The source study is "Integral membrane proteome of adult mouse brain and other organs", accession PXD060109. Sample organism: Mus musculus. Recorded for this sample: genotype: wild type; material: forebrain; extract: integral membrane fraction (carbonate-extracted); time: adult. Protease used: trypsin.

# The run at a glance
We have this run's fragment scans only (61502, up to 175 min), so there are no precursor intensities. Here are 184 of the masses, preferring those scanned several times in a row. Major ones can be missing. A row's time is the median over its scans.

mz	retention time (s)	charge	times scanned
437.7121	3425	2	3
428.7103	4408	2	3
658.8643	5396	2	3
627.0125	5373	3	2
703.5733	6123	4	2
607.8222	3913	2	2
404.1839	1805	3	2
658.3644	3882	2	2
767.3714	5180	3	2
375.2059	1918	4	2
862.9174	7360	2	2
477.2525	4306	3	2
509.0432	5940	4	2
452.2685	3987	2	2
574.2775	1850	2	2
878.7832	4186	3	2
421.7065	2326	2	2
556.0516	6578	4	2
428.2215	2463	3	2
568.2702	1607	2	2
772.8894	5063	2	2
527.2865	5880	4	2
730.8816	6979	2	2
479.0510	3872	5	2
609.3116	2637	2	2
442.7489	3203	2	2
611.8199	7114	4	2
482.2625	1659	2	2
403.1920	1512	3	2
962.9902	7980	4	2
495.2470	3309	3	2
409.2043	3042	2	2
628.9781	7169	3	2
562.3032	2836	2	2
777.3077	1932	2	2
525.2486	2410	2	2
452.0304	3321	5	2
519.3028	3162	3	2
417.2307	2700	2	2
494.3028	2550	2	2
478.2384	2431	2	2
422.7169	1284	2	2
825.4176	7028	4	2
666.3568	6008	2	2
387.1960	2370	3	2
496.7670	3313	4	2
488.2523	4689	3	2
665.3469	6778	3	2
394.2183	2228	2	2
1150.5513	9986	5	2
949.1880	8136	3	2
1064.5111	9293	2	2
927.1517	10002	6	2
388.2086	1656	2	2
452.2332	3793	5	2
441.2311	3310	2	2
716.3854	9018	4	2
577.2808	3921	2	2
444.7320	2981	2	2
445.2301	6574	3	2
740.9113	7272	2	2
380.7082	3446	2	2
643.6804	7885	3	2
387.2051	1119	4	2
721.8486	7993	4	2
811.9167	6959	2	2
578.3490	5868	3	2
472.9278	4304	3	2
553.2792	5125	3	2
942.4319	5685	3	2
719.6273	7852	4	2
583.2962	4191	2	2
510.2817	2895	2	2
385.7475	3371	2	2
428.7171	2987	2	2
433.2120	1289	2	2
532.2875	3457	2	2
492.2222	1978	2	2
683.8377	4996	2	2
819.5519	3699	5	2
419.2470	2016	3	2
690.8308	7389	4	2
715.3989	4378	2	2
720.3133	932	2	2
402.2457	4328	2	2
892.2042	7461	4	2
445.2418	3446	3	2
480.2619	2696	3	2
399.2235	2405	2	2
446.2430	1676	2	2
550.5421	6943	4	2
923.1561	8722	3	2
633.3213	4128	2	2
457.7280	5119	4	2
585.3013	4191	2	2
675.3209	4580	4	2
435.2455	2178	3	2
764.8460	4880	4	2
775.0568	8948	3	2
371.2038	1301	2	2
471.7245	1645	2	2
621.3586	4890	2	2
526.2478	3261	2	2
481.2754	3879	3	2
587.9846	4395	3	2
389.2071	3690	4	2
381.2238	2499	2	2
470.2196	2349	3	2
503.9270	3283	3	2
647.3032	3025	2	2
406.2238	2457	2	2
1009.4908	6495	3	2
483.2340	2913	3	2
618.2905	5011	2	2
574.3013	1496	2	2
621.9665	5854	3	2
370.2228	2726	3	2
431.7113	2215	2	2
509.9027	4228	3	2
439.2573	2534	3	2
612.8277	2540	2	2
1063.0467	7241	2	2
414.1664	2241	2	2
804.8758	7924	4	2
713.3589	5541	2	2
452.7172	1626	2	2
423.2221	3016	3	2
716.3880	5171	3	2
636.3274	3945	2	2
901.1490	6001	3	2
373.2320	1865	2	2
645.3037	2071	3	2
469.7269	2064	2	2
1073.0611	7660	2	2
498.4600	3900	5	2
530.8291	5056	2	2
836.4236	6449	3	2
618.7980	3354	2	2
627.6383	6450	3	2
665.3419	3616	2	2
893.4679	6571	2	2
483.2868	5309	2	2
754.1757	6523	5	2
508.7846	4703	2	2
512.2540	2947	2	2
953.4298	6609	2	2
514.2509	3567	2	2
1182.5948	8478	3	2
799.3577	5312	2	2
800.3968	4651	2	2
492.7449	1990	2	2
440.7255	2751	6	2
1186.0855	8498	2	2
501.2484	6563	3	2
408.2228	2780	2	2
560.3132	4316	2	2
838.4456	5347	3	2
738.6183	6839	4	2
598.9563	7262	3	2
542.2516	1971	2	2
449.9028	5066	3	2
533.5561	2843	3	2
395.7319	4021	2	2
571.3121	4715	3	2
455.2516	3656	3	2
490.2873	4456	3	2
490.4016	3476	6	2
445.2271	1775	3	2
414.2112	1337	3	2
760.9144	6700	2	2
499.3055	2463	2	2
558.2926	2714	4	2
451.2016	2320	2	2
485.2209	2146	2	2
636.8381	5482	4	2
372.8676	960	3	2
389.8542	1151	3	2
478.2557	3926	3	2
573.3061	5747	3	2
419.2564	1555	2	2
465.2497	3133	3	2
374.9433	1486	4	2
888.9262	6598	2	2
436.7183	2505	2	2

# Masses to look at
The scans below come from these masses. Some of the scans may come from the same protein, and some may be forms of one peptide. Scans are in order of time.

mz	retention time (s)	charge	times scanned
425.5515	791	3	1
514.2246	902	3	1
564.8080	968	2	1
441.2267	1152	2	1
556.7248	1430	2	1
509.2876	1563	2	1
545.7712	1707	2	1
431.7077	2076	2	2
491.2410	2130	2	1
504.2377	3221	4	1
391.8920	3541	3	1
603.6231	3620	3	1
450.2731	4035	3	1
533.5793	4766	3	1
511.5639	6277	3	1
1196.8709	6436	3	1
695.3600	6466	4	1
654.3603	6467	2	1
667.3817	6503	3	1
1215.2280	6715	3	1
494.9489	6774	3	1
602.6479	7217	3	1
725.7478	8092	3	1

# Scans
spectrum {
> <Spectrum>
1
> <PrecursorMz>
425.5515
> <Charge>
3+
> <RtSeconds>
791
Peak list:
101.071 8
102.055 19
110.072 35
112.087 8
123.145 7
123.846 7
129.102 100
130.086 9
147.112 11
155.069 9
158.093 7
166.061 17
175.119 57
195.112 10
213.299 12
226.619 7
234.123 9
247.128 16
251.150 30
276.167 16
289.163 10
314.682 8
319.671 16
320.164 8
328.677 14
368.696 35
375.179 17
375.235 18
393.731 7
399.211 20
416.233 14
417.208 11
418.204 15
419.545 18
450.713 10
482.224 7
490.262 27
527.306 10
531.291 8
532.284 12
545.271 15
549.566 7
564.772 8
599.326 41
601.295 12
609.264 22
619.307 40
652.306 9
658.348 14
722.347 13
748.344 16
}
What each peak is: 175.119 -> y1 +R | 276.167 -> y2 +T | 375.235 -> y3 +V | 490.262 -> y4 +D | 619.307 -> y5 +E | 748.344 -> y6 +E | 399.211 -> b3 +RQN | 527.306 -> b4 +K | 328.677 -> b5 2+ +E | 450.713 -> b7 2+ +ED | 158.093 -> y1-NH3 | 601.295 -> y5-H2O | 319.671 -> b5-H2O 2+ | 320.164 -> b5-NH3 2+ | 101.071 -> immonium Q | 102.055 -> immonium E | 112.087 -> immonium R-NH3
Sequence: RQNKEEDVTR (99%)

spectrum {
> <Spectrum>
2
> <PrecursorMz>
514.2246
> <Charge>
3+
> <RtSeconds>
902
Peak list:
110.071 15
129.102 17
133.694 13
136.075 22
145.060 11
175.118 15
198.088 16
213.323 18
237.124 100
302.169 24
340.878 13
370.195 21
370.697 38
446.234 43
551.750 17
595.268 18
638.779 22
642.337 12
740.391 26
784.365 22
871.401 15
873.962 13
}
What each peak is: 175.118 -> y1 +R | 446.234 -> y4 +PSS | 784.365 -> y8 | 871.401 -> y9 +S | 551.750 -> y12 2+ +SGS | 595.268 -> y13 2+ +S | 638.779 -> y14 2+ +S | 237.124 -> a2 | 145.060 -> internal SG | 110.071 -> immonium H | 136.075 -> immonium Y
Sequence: TYSSSGSSGGSHPSSR (90%)

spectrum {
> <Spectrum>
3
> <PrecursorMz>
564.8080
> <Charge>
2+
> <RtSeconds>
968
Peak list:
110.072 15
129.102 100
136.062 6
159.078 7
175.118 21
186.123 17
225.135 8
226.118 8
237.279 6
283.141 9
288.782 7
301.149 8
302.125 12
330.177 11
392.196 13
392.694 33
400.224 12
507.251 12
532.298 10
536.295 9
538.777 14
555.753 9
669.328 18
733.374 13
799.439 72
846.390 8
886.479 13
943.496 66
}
What each peak is: 175.118 -> y1 +R | 799.439 -> y7 | 400.224 -> y7 2+ | 886.479 -> y8 +S | 943.496 -> y9 +G | 536.295 -> y10 2+ +K | 186.123 -> b2 +GK | 330.177 -> b4 +GS | 225.135 -> b3-H2O | 226.118 -> b3-NH3 | 283.141 -> internal AQT-H2O | 301.149 -> internal AQT
Sequence: GKGSPQAQTVR (85%); else another sequence or form (15%)

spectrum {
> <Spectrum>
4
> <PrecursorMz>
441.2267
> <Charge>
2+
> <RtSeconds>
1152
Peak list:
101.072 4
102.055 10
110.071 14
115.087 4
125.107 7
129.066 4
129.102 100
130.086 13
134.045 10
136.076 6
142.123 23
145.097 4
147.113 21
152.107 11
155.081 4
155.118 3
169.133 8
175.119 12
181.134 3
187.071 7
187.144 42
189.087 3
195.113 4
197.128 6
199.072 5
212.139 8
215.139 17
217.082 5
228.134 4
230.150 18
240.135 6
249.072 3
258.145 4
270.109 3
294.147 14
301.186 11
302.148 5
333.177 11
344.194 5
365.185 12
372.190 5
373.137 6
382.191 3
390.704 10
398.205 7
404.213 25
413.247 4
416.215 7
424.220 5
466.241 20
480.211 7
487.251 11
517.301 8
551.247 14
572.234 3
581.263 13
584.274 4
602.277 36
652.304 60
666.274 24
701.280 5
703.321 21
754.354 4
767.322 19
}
What each peak is: 175.119 -> y1 +R | 466.241 -> y4 +GSF | 581.263 -> y5 +D | 652.304 -> y6 +A | 390.704 -> y7 2+ +K | 230.150 -> b2 +TK | 301.186 -> b3 +A | 416.215 -> b4 +D | 382.191 -> y7-NH3 2+ | 212.139 -> b2-H2O | 398.205 -> b4-H2O | 372.190 -> internal KADG
Sequence: TKADGSFR (99%)
Probable co-eluting peptide: LTDADAM(+15.99)K, charge 2, m/z 440.71; its peaks: 147.113 -> y1 | 215.139 -> b2 | 294.147 -> y2 | 365.185 -> y3 | 480.211 -> y4 | 551.247 -> y5 | 666.274 -> y6 | 767.322 -> y7

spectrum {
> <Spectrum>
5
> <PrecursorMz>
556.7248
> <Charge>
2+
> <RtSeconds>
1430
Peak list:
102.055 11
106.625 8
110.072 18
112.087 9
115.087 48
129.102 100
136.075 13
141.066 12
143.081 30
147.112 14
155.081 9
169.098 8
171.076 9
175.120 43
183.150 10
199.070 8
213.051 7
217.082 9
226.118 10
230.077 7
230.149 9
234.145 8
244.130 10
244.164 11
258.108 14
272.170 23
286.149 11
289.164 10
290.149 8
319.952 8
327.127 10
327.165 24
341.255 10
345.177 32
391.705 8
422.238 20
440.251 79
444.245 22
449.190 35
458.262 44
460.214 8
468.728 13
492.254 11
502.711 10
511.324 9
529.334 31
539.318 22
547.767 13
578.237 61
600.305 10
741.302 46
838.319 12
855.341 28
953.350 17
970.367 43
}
What each peak is: 175.120 -> y1 +R | 289.164 -> y2 +N | 449.190 -> y3 +C(+57.02) | 578.237 -> y4 +E | 741.302 -> y5 +Y | 855.341 -> y6 +N | 970.367 -> y7 +D | 143.081 -> b2 +AA | 258.108 -> b3 +D | 838.319 -> y6-NH3 | 953.350 -> y7-NH3 | 115.087 -> a2 | 102.055 -> immonium E | 112.087 -> immonium R-NH3 | 136.075 -> immonium Y
Sequence: AADNYEC(+57.02)NR (99%)

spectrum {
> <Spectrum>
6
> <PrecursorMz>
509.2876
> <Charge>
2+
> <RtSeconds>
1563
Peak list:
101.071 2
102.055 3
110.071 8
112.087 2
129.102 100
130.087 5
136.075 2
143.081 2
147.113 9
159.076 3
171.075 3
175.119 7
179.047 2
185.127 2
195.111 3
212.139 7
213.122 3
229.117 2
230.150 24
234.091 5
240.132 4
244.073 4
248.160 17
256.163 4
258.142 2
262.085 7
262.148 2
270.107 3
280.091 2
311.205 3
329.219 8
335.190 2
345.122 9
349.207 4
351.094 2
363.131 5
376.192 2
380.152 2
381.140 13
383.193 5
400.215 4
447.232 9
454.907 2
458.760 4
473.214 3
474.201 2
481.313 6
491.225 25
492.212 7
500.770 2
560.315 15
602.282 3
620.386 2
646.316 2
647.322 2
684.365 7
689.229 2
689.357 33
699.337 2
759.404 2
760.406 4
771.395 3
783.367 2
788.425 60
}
What each peak is: 175.119 -> y1 +R | 262.148 -> y2 +S | 376.192 -> y3 +N | 447.232 -> y4 +A | 560.315 -> y5 +I | 689.357 -> y6 +E | 788.425 -> y7 +V | 458.760 -> y8 2+ +K | 230.150 -> b2 +TK | 329.219 -> b3 +V | 771.395 -> y7-NH3 | 212.139 -> b2-H2O | 213.122 -> b2-NH3 | 311.205 -> b3-H2O | 500.770 -> parent-NH3 2+ | 102.055 -> immonium E | 112.087 -> immonium R-NH3
Sequence: TKVEIANSR (99%)

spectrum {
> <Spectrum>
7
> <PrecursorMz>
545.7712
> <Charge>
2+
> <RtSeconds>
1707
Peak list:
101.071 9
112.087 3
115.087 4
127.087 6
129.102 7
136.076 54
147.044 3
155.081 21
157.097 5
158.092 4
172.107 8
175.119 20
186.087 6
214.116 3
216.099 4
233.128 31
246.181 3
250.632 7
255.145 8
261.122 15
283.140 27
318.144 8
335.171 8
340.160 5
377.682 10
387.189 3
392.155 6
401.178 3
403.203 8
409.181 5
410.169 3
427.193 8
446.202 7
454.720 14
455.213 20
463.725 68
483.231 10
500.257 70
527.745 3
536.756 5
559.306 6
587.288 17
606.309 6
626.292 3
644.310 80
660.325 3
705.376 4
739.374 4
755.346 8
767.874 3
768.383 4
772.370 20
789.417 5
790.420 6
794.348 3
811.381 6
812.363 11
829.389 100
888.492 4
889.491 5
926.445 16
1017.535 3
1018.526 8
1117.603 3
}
What each peak is: nothing assigned
Sequence: not identified
Part of the spectrum fits: YPGQGSPGGNR, charge 2, m/z 545.26; its peaks: 175.119 -> y1 | 261.122 -> b2 | 318.144 -> b3 | 403.203 -> y4 | 446.202 -> b4 | 500.257 -> y5 | 587.288 -> y6 | 644.310 -> y7 | 772.370 -> y8 | 829.389 -> y9 | 926.445 -> y10

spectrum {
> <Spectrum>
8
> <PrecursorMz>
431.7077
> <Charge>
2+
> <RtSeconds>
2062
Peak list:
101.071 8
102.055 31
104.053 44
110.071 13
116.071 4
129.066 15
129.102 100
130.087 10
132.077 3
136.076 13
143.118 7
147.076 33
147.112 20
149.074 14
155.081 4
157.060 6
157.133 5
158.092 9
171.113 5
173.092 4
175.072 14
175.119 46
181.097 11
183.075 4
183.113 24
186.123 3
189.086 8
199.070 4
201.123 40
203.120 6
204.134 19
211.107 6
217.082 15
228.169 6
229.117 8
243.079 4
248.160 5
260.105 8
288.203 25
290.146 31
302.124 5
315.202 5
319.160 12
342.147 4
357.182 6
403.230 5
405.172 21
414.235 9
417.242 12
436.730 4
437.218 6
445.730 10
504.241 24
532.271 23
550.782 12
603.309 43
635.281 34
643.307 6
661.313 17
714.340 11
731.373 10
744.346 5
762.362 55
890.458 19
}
What each peak is: 175.119 -> y1 +R | 290.146 -> y2 +D | 403.230 -> y3 +I | 532.271 -> y4 +E | 603.309 -> y5 +A | 731.373 -> y6 +Q | 260.105 -> b2 +MQ | 158.092 -> y1-NH3 | 714.340 -> y6-NH3 | 357.182 -> y6-H2O 2+ | 243.079 -> b2-NH3 | 101.071 -> immonium Q | 102.055 -> immonium E | 104.053 -> immonium M
Sequence: MQAEIDR (99%)

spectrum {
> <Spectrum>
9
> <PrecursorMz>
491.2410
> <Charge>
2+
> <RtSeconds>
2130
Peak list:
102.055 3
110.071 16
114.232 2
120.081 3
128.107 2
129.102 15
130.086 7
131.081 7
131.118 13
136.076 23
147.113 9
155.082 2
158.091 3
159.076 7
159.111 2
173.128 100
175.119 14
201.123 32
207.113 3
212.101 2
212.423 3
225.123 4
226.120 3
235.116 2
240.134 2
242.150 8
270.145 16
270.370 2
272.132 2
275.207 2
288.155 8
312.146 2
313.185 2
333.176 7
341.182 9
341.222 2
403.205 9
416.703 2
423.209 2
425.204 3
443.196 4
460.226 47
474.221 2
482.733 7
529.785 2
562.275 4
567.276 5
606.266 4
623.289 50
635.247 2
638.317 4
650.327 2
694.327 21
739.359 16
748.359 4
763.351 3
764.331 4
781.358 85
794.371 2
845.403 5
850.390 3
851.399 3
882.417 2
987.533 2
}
What each peak is: 175.119 -> y1 +R | 403.205 -> y4 +GGN | 460.226 -> y5 +G | 623.289 -> y6 +Y | 312.146 -> y6 2+ | 694.327 -> y7 +A | 781.358 -> y8 +S | 201.123 -> b2 +SL | 288.155 -> b3 +S | 158.091 -> y1-NH3 | 272.132 -> y2-NH3 | 443.196 -> y5-NH3 | 606.266 -> y6-NH3 | 763.351 -> y8-H2O | 764.331 -> y8-NH3 | 270.145 -> b3-H2O | 341.182 -> b4-H2O | 173.128 -> a2 | 131.081 -> internal SA-CO | 159.076 -> internal SA | 136.076 -> immonium Y
Sequence: SLSAYGGGNR (99%)
Probable co-eluting peptide: LQTAYAGEK, charge 2, m/z 490.76; its peaks: 147.113 -> y1 | 242.150 -> b2 | 333.176 -> y3 | 567.276 -> y5 | 638.317 -> y6 | 739.359 -> y7

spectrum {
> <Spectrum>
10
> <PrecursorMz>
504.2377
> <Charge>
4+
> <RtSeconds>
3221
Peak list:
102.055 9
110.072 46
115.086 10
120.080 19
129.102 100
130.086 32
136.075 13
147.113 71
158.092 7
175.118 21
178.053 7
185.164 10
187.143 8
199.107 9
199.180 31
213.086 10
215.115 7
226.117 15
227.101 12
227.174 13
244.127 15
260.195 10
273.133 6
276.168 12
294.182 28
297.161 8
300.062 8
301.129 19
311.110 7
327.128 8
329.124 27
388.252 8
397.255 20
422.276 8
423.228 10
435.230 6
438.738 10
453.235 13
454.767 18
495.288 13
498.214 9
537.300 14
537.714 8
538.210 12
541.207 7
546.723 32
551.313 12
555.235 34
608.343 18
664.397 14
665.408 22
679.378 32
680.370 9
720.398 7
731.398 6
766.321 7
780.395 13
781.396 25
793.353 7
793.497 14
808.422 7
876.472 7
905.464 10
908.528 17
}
What each peak is: 147.113 -> y1 +K | 294.182 -> y2 +F | 422.276 -> y3 +K | 537.300 -> y4 +D | 608.343 -> y5 +A | 679.378 -> y6 +A | 808.422 -> y7 +E | 905.464 -> y8 +P | 453.235 -> y8 2+ | 329.124 -> b2 +(+27.99)-YH | 541.207 -> b4 +PD | 498.214 -> b8 2+ | 555.235 -> b9 2+ +N | 129.102 -> y1-H2O | 130.086 -> y1-NH3 | 276.168 -> y2-H2O | 311.110 -> b2-H2O | 766.321 -> b6-NH3 | 546.723 -> b9-NH3 2+ | 301.129 -> a2 | 199.107 -> internal PE-CO | 213.086 -> internal PD | 227.101 -> internal PE | 244.127 -> internal DK | 327.128 -> internal NPD | 102.055 -> immonium E | 110.072 -> immonium H | 120.080 -> immonium F | 136.075 -> immonium Y
Sequence: (+27.99)-YHPDKNPDNPEAADKFK (85%); else another sequence or form (15%)

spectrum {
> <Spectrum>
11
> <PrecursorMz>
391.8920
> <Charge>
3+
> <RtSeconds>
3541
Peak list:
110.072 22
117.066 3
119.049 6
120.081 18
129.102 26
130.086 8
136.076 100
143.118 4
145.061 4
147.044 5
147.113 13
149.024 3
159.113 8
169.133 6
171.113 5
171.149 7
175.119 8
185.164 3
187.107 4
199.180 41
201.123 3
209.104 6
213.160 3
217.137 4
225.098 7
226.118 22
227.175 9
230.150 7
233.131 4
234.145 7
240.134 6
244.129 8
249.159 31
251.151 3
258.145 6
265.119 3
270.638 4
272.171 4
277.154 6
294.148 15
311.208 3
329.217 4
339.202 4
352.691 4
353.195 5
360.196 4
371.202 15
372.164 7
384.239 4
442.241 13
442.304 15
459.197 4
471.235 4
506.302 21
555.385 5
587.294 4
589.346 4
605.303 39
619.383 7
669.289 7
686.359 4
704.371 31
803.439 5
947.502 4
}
What each peak is: 147.113 -> y1 +K | 234.145 -> y2 +S | 371.202 -> y3 +H | 442.241 -> y4 +A | 605.303 -> y5 +Y | 704.371 -> y6 +V | 352.691 -> y6 2+ | 803.439 -> y7 +V | 947.502 -> y9 +GS | 227.175 -> b2 +LL | 129.102 -> y1-H2O | 130.086 -> y1-NH3 | 353.195 -> y3-H2O | 587.294 -> y5-H2O | 294.148 -> y5-H2O 2+ | 686.359 -> y6-H2O | 199.180 -> a2 | 117.066 -> internal GS-CO | 143.118 -> internal LG-CO | 145.061 -> internal GS | 159.113 -> internal SV-CO | 171.113 -> internal LG | 187.107 -> internal SV | 209.104 -> internal AH | 225.098 -> internal HS | 226.118 -> internal GSV-H2O | 240.134 -> internal LGS-H2O | 244.129 -> internal GSV | 258.145 -> internal LGS | 372.164 -> internal YAH | 459.197 -> internal YAHS | 471.235 -> internal VYAH | 110.072 -> immonium H | 136.076 -> immonium Y
Sequence: LLGSVVYAHSK (99%)

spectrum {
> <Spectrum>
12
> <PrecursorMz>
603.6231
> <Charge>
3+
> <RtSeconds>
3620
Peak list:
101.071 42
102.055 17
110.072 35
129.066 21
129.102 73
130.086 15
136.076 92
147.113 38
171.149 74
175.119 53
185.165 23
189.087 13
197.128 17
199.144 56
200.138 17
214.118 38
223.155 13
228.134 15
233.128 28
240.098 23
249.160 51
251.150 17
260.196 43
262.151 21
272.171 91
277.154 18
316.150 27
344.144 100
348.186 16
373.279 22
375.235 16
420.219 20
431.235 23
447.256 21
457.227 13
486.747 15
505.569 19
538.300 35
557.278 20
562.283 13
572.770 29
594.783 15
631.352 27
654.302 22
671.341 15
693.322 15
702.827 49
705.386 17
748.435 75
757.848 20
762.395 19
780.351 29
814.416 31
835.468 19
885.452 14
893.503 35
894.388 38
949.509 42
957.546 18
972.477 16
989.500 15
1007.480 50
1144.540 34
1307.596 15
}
What each peak is: 175.119 -> y1 +R | 262.151 -> y2 +S | 420.219 -> y4 +SA | 557.278 -> y5 +H | 814.416 -> y8 +GSL | 885.452 -> y9 +A | 972.477 -> y10 +S | 486.747 -> y10 2+ | 1144.540 -> y12 +GD | 572.770 -> y12 2+ | 1307.596 -> y13 +Y | 654.302 -> y13 2+ | 702.827 -> y14 2+ +P | 277.154 -> b2 +LY | 757.848 -> y15-H2O 2+ | 249.160 -> a2 | 101.071 -> immonium Q | 110.072 -> immonium H | 136.076 -> immonium Y
Sequence: LYQPYGDSAGSLHSASR (99%)

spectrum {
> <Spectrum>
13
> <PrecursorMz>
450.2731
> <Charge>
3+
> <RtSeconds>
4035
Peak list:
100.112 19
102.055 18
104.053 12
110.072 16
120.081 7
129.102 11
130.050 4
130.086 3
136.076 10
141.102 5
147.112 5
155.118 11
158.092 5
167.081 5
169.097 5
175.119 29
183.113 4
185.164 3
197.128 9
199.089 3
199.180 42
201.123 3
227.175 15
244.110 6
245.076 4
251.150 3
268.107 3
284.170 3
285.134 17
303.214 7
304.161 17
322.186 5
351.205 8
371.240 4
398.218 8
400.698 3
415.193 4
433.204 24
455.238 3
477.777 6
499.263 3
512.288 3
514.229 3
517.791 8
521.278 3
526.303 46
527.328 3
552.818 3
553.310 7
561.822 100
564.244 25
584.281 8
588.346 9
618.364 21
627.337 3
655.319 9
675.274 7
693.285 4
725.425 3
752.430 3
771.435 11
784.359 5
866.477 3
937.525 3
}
What each peak is: 175.119 -> y1 +R | 371.240 -> y3 +PV | 477.777 -> y8 2+ | 526.303 -> y9 2+ +P | 351.205 -> y9 3+ | 561.822 -> y10 2+ +A | 618.364 -> y11 2+ +I | 227.175 -> b2 +II | 158.092 -> y1-NH3 | 866.477 -> y7-NH3 | 937.525 -> y8-NH3 | 517.791 -> y9-NH3 2+ | 552.818 -> y10-H2O 2+ | 553.310 -> y10-NH3 2+ | 199.180 -> a2 | 141.102 -> internal AP-CO | 169.097 -> internal AP | 197.128 -> internal PV | 102.055 -> immonium E
Sequence: IIAPANLERPVR (95%)
Probable co-eluting peptide: FHLGEAEMEER, charge 3, m/z 449.87; its peaks: 285.134 -> b2 | 304.161 -> y2 | 398.218 -> b3 | 433.204 -> y3 | 455.238 -> b4 | 564.244 -> y4 | 584.281 -> b5 | 655.319 -> b6 | 693.285 -> y5 | 784.359 -> b7

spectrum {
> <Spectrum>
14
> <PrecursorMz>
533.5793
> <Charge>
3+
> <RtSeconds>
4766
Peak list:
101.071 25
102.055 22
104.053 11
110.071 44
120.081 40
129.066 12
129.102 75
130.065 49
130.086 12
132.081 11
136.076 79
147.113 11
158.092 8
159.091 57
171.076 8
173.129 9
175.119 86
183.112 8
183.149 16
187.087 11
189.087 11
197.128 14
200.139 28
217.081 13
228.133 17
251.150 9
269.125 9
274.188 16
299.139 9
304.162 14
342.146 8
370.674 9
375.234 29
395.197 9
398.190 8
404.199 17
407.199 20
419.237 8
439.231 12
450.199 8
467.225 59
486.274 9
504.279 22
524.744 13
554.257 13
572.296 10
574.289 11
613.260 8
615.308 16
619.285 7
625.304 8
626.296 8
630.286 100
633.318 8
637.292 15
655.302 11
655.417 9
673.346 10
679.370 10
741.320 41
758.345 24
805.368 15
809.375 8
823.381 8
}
What each peak is: 175.119 -> y1 +R | 304.162 -> y2 +E | 630.286 -> y4 +YY | 758.345 -> y5 +Q | 217.081 -> b2 +TD | 467.225 -> b4 +LH | 554.257 -> b5 +S | 655.302 -> b6 +T | 158.092 -> y1-NH3 | 450.199 -> y3-NH3 | 613.260 -> y4-NH3 | 741.320 -> y5-NH3 | 370.674 -> y5-H2O 2+ | 637.292 -> b6-H2O | 189.087 -> a2 | 439.231 -> a4 | 251.150 -> internal LH | 101.071 -> immonium Q | 102.055 -> immonium E | 110.071 -> immonium H | 136.076 -> immonium Y | 159.091 -> immonium W
Sequence: TDLHSTWQYYER (99%)
Probable co-eluting peptide: NLKPIKPM(+15.99)QFLGDEETVR, charge 4, m/z 533.54; its peaks: 228.133 -> b2 | 274.188 -> y2 | 375.234 -> y3 | 504.279 -> y4 | 633.318 -> y5 | 805.368 -> y7

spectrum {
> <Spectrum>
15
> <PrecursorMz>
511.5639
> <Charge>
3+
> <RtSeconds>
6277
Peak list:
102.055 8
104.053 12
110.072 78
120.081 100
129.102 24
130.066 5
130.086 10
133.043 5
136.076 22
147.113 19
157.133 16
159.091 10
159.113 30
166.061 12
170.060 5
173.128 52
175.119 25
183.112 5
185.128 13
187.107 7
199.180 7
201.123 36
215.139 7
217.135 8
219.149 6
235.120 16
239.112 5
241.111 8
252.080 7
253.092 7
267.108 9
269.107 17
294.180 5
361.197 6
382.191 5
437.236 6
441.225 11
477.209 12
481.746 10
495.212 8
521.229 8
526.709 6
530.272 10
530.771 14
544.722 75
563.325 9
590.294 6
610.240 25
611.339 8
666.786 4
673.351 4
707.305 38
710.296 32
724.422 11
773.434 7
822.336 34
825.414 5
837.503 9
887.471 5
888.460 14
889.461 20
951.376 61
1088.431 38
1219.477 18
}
What each peak is: 175.119 -> y1 +R | 361.197 -> y2 +W | 521.229 -> y3 +C(+57.02) | 707.305 -> y4 +W | 822.336 -> y5 +D | 951.376 -> y6 +E | 1088.431 -> y7 +H | 544.722 -> y7 2+ | 1219.477 -> y8 +M | 610.240 -> y8 2+ | 666.786 -> y9 2+ +I | 710.296 -> y10 2+ +S | 201.123 -> b2 +IS | 183.112 -> b2-H2O | 173.128 -> a2 | 239.112 -> internal HE-CO | 241.111 -> internal MH-CO | 267.108 -> internal HE | 269.107 -> internal MH | 382.191 -> internal IMH | 102.055 -> immonium E | 104.053 -> immonium M | 110.072 -> immonium H | 133.043 -> immonium C(cam) | 159.091 -> immonium W
Sequence: ISIMHEDWC(+57.02)WR (99%)

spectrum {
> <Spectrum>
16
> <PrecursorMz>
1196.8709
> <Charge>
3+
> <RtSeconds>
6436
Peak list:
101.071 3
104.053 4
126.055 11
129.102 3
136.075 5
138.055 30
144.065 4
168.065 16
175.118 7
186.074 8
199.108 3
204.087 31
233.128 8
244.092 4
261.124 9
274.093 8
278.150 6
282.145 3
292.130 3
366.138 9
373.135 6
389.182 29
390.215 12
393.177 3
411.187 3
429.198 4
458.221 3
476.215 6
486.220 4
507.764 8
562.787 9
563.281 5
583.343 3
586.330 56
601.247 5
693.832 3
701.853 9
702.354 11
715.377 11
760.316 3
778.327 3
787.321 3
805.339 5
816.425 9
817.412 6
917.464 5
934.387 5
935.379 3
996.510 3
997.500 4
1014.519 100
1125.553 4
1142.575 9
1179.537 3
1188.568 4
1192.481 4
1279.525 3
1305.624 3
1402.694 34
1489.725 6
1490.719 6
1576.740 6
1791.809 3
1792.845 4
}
What each peak is: 175.118 -> y1 +R | 390.215 -> y3 +SQ | 586.330 -> y5 +PV | 715.377 -> y6 +E | 816.425 -> y7 +T | 917.464 -> y8 +T | 1014.519 -> y9 +P | 507.764 -> y9 2+ | 1142.575 -> y10 +Q | 1305.624 -> y11 +Y | 1402.694 -> y12 +P | 701.853 -> y12 2+ | 1489.725 -> y13 +S | 1576.740 -> y14 +S | 244.092 -> b3 +GGE | 373.135 -> b4 +E | 486.220 -> b5 +L | 601.247 -> b6 +D | 805.339 -> b8 +GF | 934.387 -> b9 +E | 996.510 -> y9-H2O | 997.500 -> y9-NH3 | 1125.553 -> y10-NH3 | 562.787 -> y10-H2O 2+ | 563.281 -> y10-NH3 2+ | 787.321 -> b8-H2O | 458.221 -> a5 | 199.108 -> internal PT | 233.128 -> internal PY-CO | 261.124 -> internal PY | 292.130 -> internal YQ | 389.182 -> internal PYQ | 429.198 -> internal GEEL | 476.215 -> internal SPYQ | 101.071 -> immonium Q | 104.053 -> immonium M | 136.075 -> immonium Y | 702.354 -> y12 2+ 13C | 1490.719 -> y13 13C
Sequence: GGEELDGFEGEASSTSMISGASSPYQPTTEPVSQR (99%)

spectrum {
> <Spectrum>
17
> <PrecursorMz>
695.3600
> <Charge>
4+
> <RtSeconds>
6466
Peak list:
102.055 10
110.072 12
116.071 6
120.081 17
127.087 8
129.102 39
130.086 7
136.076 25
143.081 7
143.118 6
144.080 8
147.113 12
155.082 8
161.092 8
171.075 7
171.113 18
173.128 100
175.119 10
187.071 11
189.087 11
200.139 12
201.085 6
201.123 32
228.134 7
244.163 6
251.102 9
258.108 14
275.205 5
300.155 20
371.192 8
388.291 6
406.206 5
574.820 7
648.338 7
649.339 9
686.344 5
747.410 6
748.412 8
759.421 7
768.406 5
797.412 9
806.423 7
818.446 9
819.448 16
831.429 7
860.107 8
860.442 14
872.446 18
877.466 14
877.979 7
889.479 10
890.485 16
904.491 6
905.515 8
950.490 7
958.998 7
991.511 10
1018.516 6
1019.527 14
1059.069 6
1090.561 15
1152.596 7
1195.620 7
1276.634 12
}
What each peak is: 147.113 -> y1 +K | 275.205 -> y2 +K | 388.291 -> y3 +I | 806.423 -> y7 | 877.466 -> y8 +A | 991.511 -> y9 +N | 759.421 -> y14 2+ | 958.998 -> y17 2+ +YHV | 1059.069 -> y19 2+ +SL | 768.406 -> y21 3+ +GE | 1195.620 -> y22 2+ +S | 797.412 -> y22 3+ | 860.107 -> y24 3+ +ST | 201.123 -> b2 +SL | 129.102 -> y1-H2O | 130.086 -> y1-NH3 | 860.442 -> y8-NH3 | 950.490 -> y17-NH3 2+ | 371.192 -> b4-H2O | 173.128 -> a2 | 143.118 -> internal LG-CO | 161.092 -> internal ST-CO | 171.113 -> internal LG | 187.071 -> internal GE | 189.087 -> internal ST | 102.055 -> immonium E | 110.072 -> immonium H | 136.076 -> immonium Y
Sequence: SLSTSGESLYHVLGLDKNATSDDIKK (90%)

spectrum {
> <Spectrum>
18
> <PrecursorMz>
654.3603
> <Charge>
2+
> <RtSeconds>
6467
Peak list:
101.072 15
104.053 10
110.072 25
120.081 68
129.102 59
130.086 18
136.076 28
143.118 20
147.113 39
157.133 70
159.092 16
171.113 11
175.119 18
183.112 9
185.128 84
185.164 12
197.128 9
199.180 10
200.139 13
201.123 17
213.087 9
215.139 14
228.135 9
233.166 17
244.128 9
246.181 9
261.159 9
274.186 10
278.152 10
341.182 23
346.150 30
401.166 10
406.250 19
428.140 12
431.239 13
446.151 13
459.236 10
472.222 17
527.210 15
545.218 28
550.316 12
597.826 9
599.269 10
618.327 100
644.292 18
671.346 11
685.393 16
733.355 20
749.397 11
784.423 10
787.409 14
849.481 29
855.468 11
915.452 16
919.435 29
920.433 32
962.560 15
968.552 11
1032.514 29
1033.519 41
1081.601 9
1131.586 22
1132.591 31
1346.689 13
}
What each peak is: 147.113 -> y1 +K | 246.181 -> y2 +V | 849.481 -> y7 | 962.560 -> y8 +L | 550.316 -> y9 2+ +H | 346.150 -> b3 +(-17.03)-QPH | 459.236 -> b4 +L | 787.409 -> b7 +SLQ | 129.102 -> y1-H2O | 130.086 -> y1-NH3 | 1081.601 -> y9-H2O | 431.239 -> a4 | 101.072 -> immonium Q | 110.072 -> immonium H | 120.081 -> immonium F
Sequence: (-17.03)-QPHLSLQQFVK (99%)
Probable co-eluting peptide: IAVGSDADVVIWDPDKMK, charge 3, m/z 653.67; its peaks: 185.128 -> b2 | 278.152 -> y2 | 406.250 -> y3 | 618.327 -> y5 | 733.355 -> y6 | 919.435 -> y7 | 1032.514 -> y8 | 1131.586 -> y9

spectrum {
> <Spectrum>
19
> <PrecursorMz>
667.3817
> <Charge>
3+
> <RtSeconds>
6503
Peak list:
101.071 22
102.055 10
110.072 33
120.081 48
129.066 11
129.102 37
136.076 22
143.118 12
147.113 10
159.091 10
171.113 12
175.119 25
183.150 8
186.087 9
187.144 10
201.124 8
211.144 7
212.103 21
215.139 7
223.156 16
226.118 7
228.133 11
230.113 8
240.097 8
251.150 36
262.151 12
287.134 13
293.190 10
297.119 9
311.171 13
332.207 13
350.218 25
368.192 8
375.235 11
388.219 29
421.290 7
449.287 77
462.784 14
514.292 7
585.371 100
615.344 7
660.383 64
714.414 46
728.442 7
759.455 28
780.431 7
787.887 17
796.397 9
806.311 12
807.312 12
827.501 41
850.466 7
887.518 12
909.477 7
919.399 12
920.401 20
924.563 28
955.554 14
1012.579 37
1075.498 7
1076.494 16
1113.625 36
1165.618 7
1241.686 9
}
What each peak is: 175.119 -> y1 +R | 262.151 -> y2 +S | 375.235 -> y3 +L | 585.371 -> y5 +PL | 293.190 -> y5 2+ | 714.414 -> y6 +E | 827.501 -> y7 +L | 955.554 -> y8 +Q | 1012.579 -> y9 +G | 1113.625 -> y10 +T | 1241.686 -> y11 +Q | 251.150 -> b2 +HL | 350.218 -> b3 +V | 449.287 -> b4 +V | 660.383 -> b6 +PN | 759.455 -> b7 +V | 887.518 -> b8 +Q | 332.207 -> b3-H2O | 514.292 -> b10-H2O 2+ | 223.156 -> a2 | 421.290 -> a4 | 183.150 -> internal PL-CO | 186.087 -> internal GQ | 201.124 -> internal LS | 211.144 -> internal PL | 212.103 -> internal PN | 228.133 -> internal VQ | 230.113 -> internal QT | 287.134 -> internal QTG | 311.171 -> internal VPN | 101.071 -> immonium Q | 102.055 -> immonium E | 110.072 -> immonium H
Sequence: HLVVPNVQTGQLEPLLSR (99%)

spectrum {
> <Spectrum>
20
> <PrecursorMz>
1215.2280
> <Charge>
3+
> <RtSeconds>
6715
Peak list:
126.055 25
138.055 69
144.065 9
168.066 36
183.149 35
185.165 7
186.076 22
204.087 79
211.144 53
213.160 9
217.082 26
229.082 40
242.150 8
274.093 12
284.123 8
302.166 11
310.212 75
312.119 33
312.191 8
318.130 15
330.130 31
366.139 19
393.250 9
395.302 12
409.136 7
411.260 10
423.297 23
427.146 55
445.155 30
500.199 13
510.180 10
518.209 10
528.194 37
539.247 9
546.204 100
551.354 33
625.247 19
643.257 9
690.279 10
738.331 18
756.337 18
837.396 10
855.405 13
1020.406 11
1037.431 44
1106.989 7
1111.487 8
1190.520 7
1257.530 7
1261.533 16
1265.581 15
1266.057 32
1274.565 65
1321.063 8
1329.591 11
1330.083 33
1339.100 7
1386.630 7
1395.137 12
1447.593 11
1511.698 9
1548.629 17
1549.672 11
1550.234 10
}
What each peak is: 690.279 -> y6 | 1037.431 -> y9 +PSY | 1261.533 -> y11 +SH | 1447.593 -> y13 +AD | 1548.629 -> y14 +T | 1111.487 -> y20 2+ | 1190.520 -> y22 2+ +SA | 1274.565 -> y24 2+ +PA | 1395.137 -> y26 2+ +IQ | 229.082 -> b2 +(+27.99)-EA | 330.130 -> b3 +T | 445.155 -> b4 +D | 546.204 -> b5 +T | 643.257 -> b6 +P | 756.337 -> b7 +I | 855.405 -> b8 +V | 1020.406 -> y9-NH3 | 1266.057 -> y24-NH3 2+ | 1329.591 -> y25-H2O 2+ | 1330.083 -> y25-NH3 2+ | 1386.630 -> y26-NH3 2+ | 312.119 -> b3-H2O | 427.146 -> b4-H2O | 528.194 -> b5-H2O | 625.247 -> b6-H2O | 738.331 -> b7-H2O | 837.396 -> b8-H2O | 518.209 -> a5 | 183.149 -> internal PI-CO | 185.165 -> internal IV-CO | 211.144 -> internal PI | 213.160 -> internal IV | 217.082 -> internal TD | 242.150 -> internal IQ | 310.212 -> internal PIV | 312.191 -> internal TPI | 318.130 -> internal TDT | 411.260 -> internal TPIV | 423.297 -> internal PIVI | 551.354 -> internal PIVIQ
Sequence: (+27.99)-EATDTPIVIQPASATETTQLTADSHPSYHTDGFN (40%); else another sequence or form (60%)

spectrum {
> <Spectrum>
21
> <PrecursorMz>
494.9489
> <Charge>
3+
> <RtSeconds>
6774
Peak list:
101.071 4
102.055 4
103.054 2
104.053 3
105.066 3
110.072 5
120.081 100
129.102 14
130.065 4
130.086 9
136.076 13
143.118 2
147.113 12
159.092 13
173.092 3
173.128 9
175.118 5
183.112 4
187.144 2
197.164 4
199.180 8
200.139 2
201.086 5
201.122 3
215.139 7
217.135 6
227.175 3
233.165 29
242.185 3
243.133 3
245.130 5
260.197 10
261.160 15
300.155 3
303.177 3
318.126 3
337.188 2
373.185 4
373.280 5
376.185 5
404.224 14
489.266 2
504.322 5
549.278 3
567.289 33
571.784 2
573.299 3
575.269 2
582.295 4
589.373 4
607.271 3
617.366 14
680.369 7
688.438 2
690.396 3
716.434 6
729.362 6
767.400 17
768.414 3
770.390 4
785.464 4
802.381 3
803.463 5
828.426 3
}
What each peak is: 175.118 -> y1 +R | 303.177 -> y2 +Q | 404.224 -> y3 +T | 567.289 -> y4 +Y | 680.369 -> y5 +I | 767.400 -> y6 +S | 242.185 -> b2 +KL | 617.366 -> b5 +DFL | 716.434 -> b6 +V | 803.463 -> b7 +S | 549.278 -> y4-H2O | 589.373 -> a5 | 688.438 -> a6 | 489.266 -> parent-NH3 3+ | 173.128 -> internal SI-CO | 183.112 -> internal SI-H2O | 201.122 -> internal SI | 233.165 -> internal FL-CO | 261.160 -> internal FL | 376.185 -> internal LDF | 101.071 -> immonium Q | 120.081 -> immonium F | 136.076 -> immonium Y
Sequence: KLDFLVSIYTQR (99%)

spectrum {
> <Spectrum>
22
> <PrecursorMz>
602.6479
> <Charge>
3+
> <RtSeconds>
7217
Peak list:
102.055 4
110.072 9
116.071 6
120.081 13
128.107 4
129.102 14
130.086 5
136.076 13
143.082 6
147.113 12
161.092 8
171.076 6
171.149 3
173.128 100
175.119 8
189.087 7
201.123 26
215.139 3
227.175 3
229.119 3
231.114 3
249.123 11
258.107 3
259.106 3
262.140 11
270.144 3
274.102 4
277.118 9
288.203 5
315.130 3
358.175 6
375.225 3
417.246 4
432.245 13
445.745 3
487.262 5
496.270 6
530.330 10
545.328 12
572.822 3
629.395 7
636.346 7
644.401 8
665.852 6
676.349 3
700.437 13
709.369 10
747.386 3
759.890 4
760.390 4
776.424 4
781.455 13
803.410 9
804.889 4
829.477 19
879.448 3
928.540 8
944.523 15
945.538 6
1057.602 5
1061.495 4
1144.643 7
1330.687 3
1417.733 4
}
Relative to scan 17, the neutral mass is about 972.49 Da lighter. The peaks in common include that scan's b2 and y1. Moved by the same mass, divided by the ion's charge: that scan's y19 2+ to 572.822 (y10 2+ here), y22 2+ to 709.369 (y13 2+ here).
What each peak is: 147.113 -> y1 +K | 262.140 -> y2 +D | 375.225 -> y3 +L | 432.245 -> y4 +G | 545.328 -> y5 +L | 644.401 -> y6 +V | 781.455 -> y7 +H | 944.523 -> y8 +Y | 1057.602 -> y9 +L | 1144.643 -> y10 +S | 572.822 -> y10 2+ | 1330.687 -> y12 +GE | 665.852 -> y12 2+ | 1417.733 -> y13 +S | 709.369 -> y13 2+ | 759.890 -> y14 2+ +T | 803.410 -> y15 2+ +S | 201.123 -> b2 +SL | 129.102 -> y1-H2O | 130.086 -> y1-NH3 | 270.144 -> b3-H2O | 173.128 -> a2 | 161.092 -> internal ST-CO | 171.076 -> internal ST-H2O | 189.087 -> internal ST | 229.119 -> internal LD | 274.102 -> internal SGE | 102.055 -> immonium E | 110.072 -> immonium H | 136.076 -> immonium Y | 760.390 -> y14 2+ 13C
Sequence: SLSTSGESLYHVLGLDK (99%)
Probable co-eluting peptide: EFVEAVLELR, charge 2, m/z 602.83; its peaks: 175.119 -> y1 | 277.118 -> b2 | 288.203 -> y2 | 417.246 -> y3 | 530.330 -> y4 | 629.395 -> y5 | 700.437 -> y6 | 829.477 -> y7 | 928.540 -> y8

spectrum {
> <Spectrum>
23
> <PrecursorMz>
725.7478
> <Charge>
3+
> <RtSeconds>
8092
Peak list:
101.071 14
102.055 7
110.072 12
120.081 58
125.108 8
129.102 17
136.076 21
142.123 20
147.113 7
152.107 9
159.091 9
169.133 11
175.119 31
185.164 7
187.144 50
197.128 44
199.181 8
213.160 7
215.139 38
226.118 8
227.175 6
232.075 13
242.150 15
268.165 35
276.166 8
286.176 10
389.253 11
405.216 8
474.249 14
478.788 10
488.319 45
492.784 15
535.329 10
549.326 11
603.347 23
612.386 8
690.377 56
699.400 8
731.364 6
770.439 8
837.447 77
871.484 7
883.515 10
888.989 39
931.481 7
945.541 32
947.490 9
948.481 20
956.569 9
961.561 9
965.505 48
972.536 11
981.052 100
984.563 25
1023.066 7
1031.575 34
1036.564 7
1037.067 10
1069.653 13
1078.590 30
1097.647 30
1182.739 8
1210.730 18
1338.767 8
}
What each peak is: 175.119 -> y1 +R | 276.166 -> y2 +T | 389.253 -> y3 +L | 488.319 -> y4 +V | 603.347 -> y5 +D | 690.377 -> y6 +S | 837.447 -> y7 +F | 965.505 -> y8 +Q | 1078.590 -> y9 +L | 888.989 -> y15 2+ | 945.541 -> y16 2+ +L | 981.052 -> y17 2+ +A | 1031.575 -> y18 2+ +T | 215.139 -> b2 +LT | 286.176 -> b3 +A | 612.386 -> b6 +LGR | 984.563 -> b9 +PQF | 492.784 -> b9 2+ | 1097.647 -> b10 +L | 549.326 -> b10 2+ | 1210.730 -> b11 +L | 947.490 -> y8-H2O | 948.481 -> y8-NH3 | 474.249 -> y8-H2O 2+ | 972.536 -> y17-NH3 2+ | 1023.066 -> y18-NH3 2+ | 197.128 -> b2-H2O | 268.165 -> b3-H2O | 187.144 -> a2 | 956.569 -> a9 | 1069.653 -> a10 | 1182.739 -> a11 | 185.164 -> internal VL-CO | 199.181 -> internal LL-CO | 213.160 -> internal VL | 226.118 -> internal PQ | 227.175 -> internal LL | 242.150 -> internal LQ | 101.071 -> immonium Q | 120.081 -> immonium F
Sequence: LTALGRPQFLLQFSDVLTR (99%)

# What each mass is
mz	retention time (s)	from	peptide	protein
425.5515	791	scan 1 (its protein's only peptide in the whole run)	RQNKEEDVTR	Glra2 (rests on one peptide)
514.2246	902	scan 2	TYSSSGSSGGSHPSSR	Abi2
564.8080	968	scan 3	GKGSPQAQTVR	Kcnq2 (or a close relative)
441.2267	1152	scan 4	TKADGSFR	Nomo1
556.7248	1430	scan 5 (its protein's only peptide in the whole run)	AADNYEC(+57.02)NR	Lypd6 (rests on one peptide)
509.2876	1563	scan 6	TKVEIANSR	Jph1
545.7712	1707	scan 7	unassigned	-
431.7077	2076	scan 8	MQAEIDR	Cyp2j9
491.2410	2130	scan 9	SLSAYGGGNR	Kcnq2 (or a close relative)
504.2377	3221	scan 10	(+27.99)-YHPDKNPDNPEAADKFK	Dnajc5
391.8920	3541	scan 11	LLGSVVYAHSK	Kcnq2 (or a close relative)
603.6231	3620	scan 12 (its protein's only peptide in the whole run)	LYQPYGDSAGSLHSASR	Celsr2 (rests on one peptide)
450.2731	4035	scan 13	IIAPANLERPVR	Abi2
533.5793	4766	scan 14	TDLHSTWQYYER	Kcnq2 (or a close relative)
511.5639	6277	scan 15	ISIMHEDWC(+57.02)WR	Nomo1
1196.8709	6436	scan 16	GGEELDGFEGEASSTSMISGASSPYQPTTEPVSQR	Cmtm4
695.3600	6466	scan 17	SLSTSGESLYHVLGLDKNATSDDIKK	Dnajc5
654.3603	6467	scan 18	(-17.03)-QPHLSLQQFVK	Cyp2j9
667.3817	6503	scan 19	HLVVPNVQTGQLEPLLSR	Prodh
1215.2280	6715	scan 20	(+27.99)-EATDTPIVIQPASATETTQLTADSHPSYHTDGFN (only a guess)	Dnajc5, if the peptide is right
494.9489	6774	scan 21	KLDFLVSIYTQR	Kcnq2 (or a close relative)
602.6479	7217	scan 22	SLSTSGESLYHVLGLDK	Dnajc5
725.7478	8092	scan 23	LTALGRPQFLLQFSDVLTR	Prodh

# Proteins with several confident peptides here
- Scans 2 and 13: 2 peptides of Abl interactor 2 (Abi2, P62484). These scans cover residues 124-135 and 234-249 of its 446 residues.
- Scans 3, 9, 11, 14 and 21: 5 peptides of Isoform 13 of Potassium voltage-gated channel subfamily KQT member 2 (Kcnq2, Q9Z351-13). These scans cover residues 220-230, 354-365, 436-446, 619-630 and 731-740 of its 852 residues. Each could also come from a close relative.
- Scans 4 and 15: 2 peptides of BOS complex subunit NOMO1 (Nomo1, Q6GQT9). These scans cover residues 351-358 and 549-559 of its 1214 residues.
- Scans 8 and 18: 2 peptides of unspecific monooxygenase (Cyp2j9, Q9CRQ9). These scans cover residues 90-100 and 364-370 of its 529 residues.
- Scans 10, 17 and 22: 3 peptides of DnaJ homolog subfamily C member 5 (Dnajc5, P60904). These scans cover residues 8-33 and 42-58 of its 198 residues. Scan 20 may belong here too.
- Scans 19 and 23: 2 peptides of Proline dehydrogenase 1, mitochondrial (Prodh, Q9WU79). These scans cover residues 234-252 and 329-346 of its 599 residues.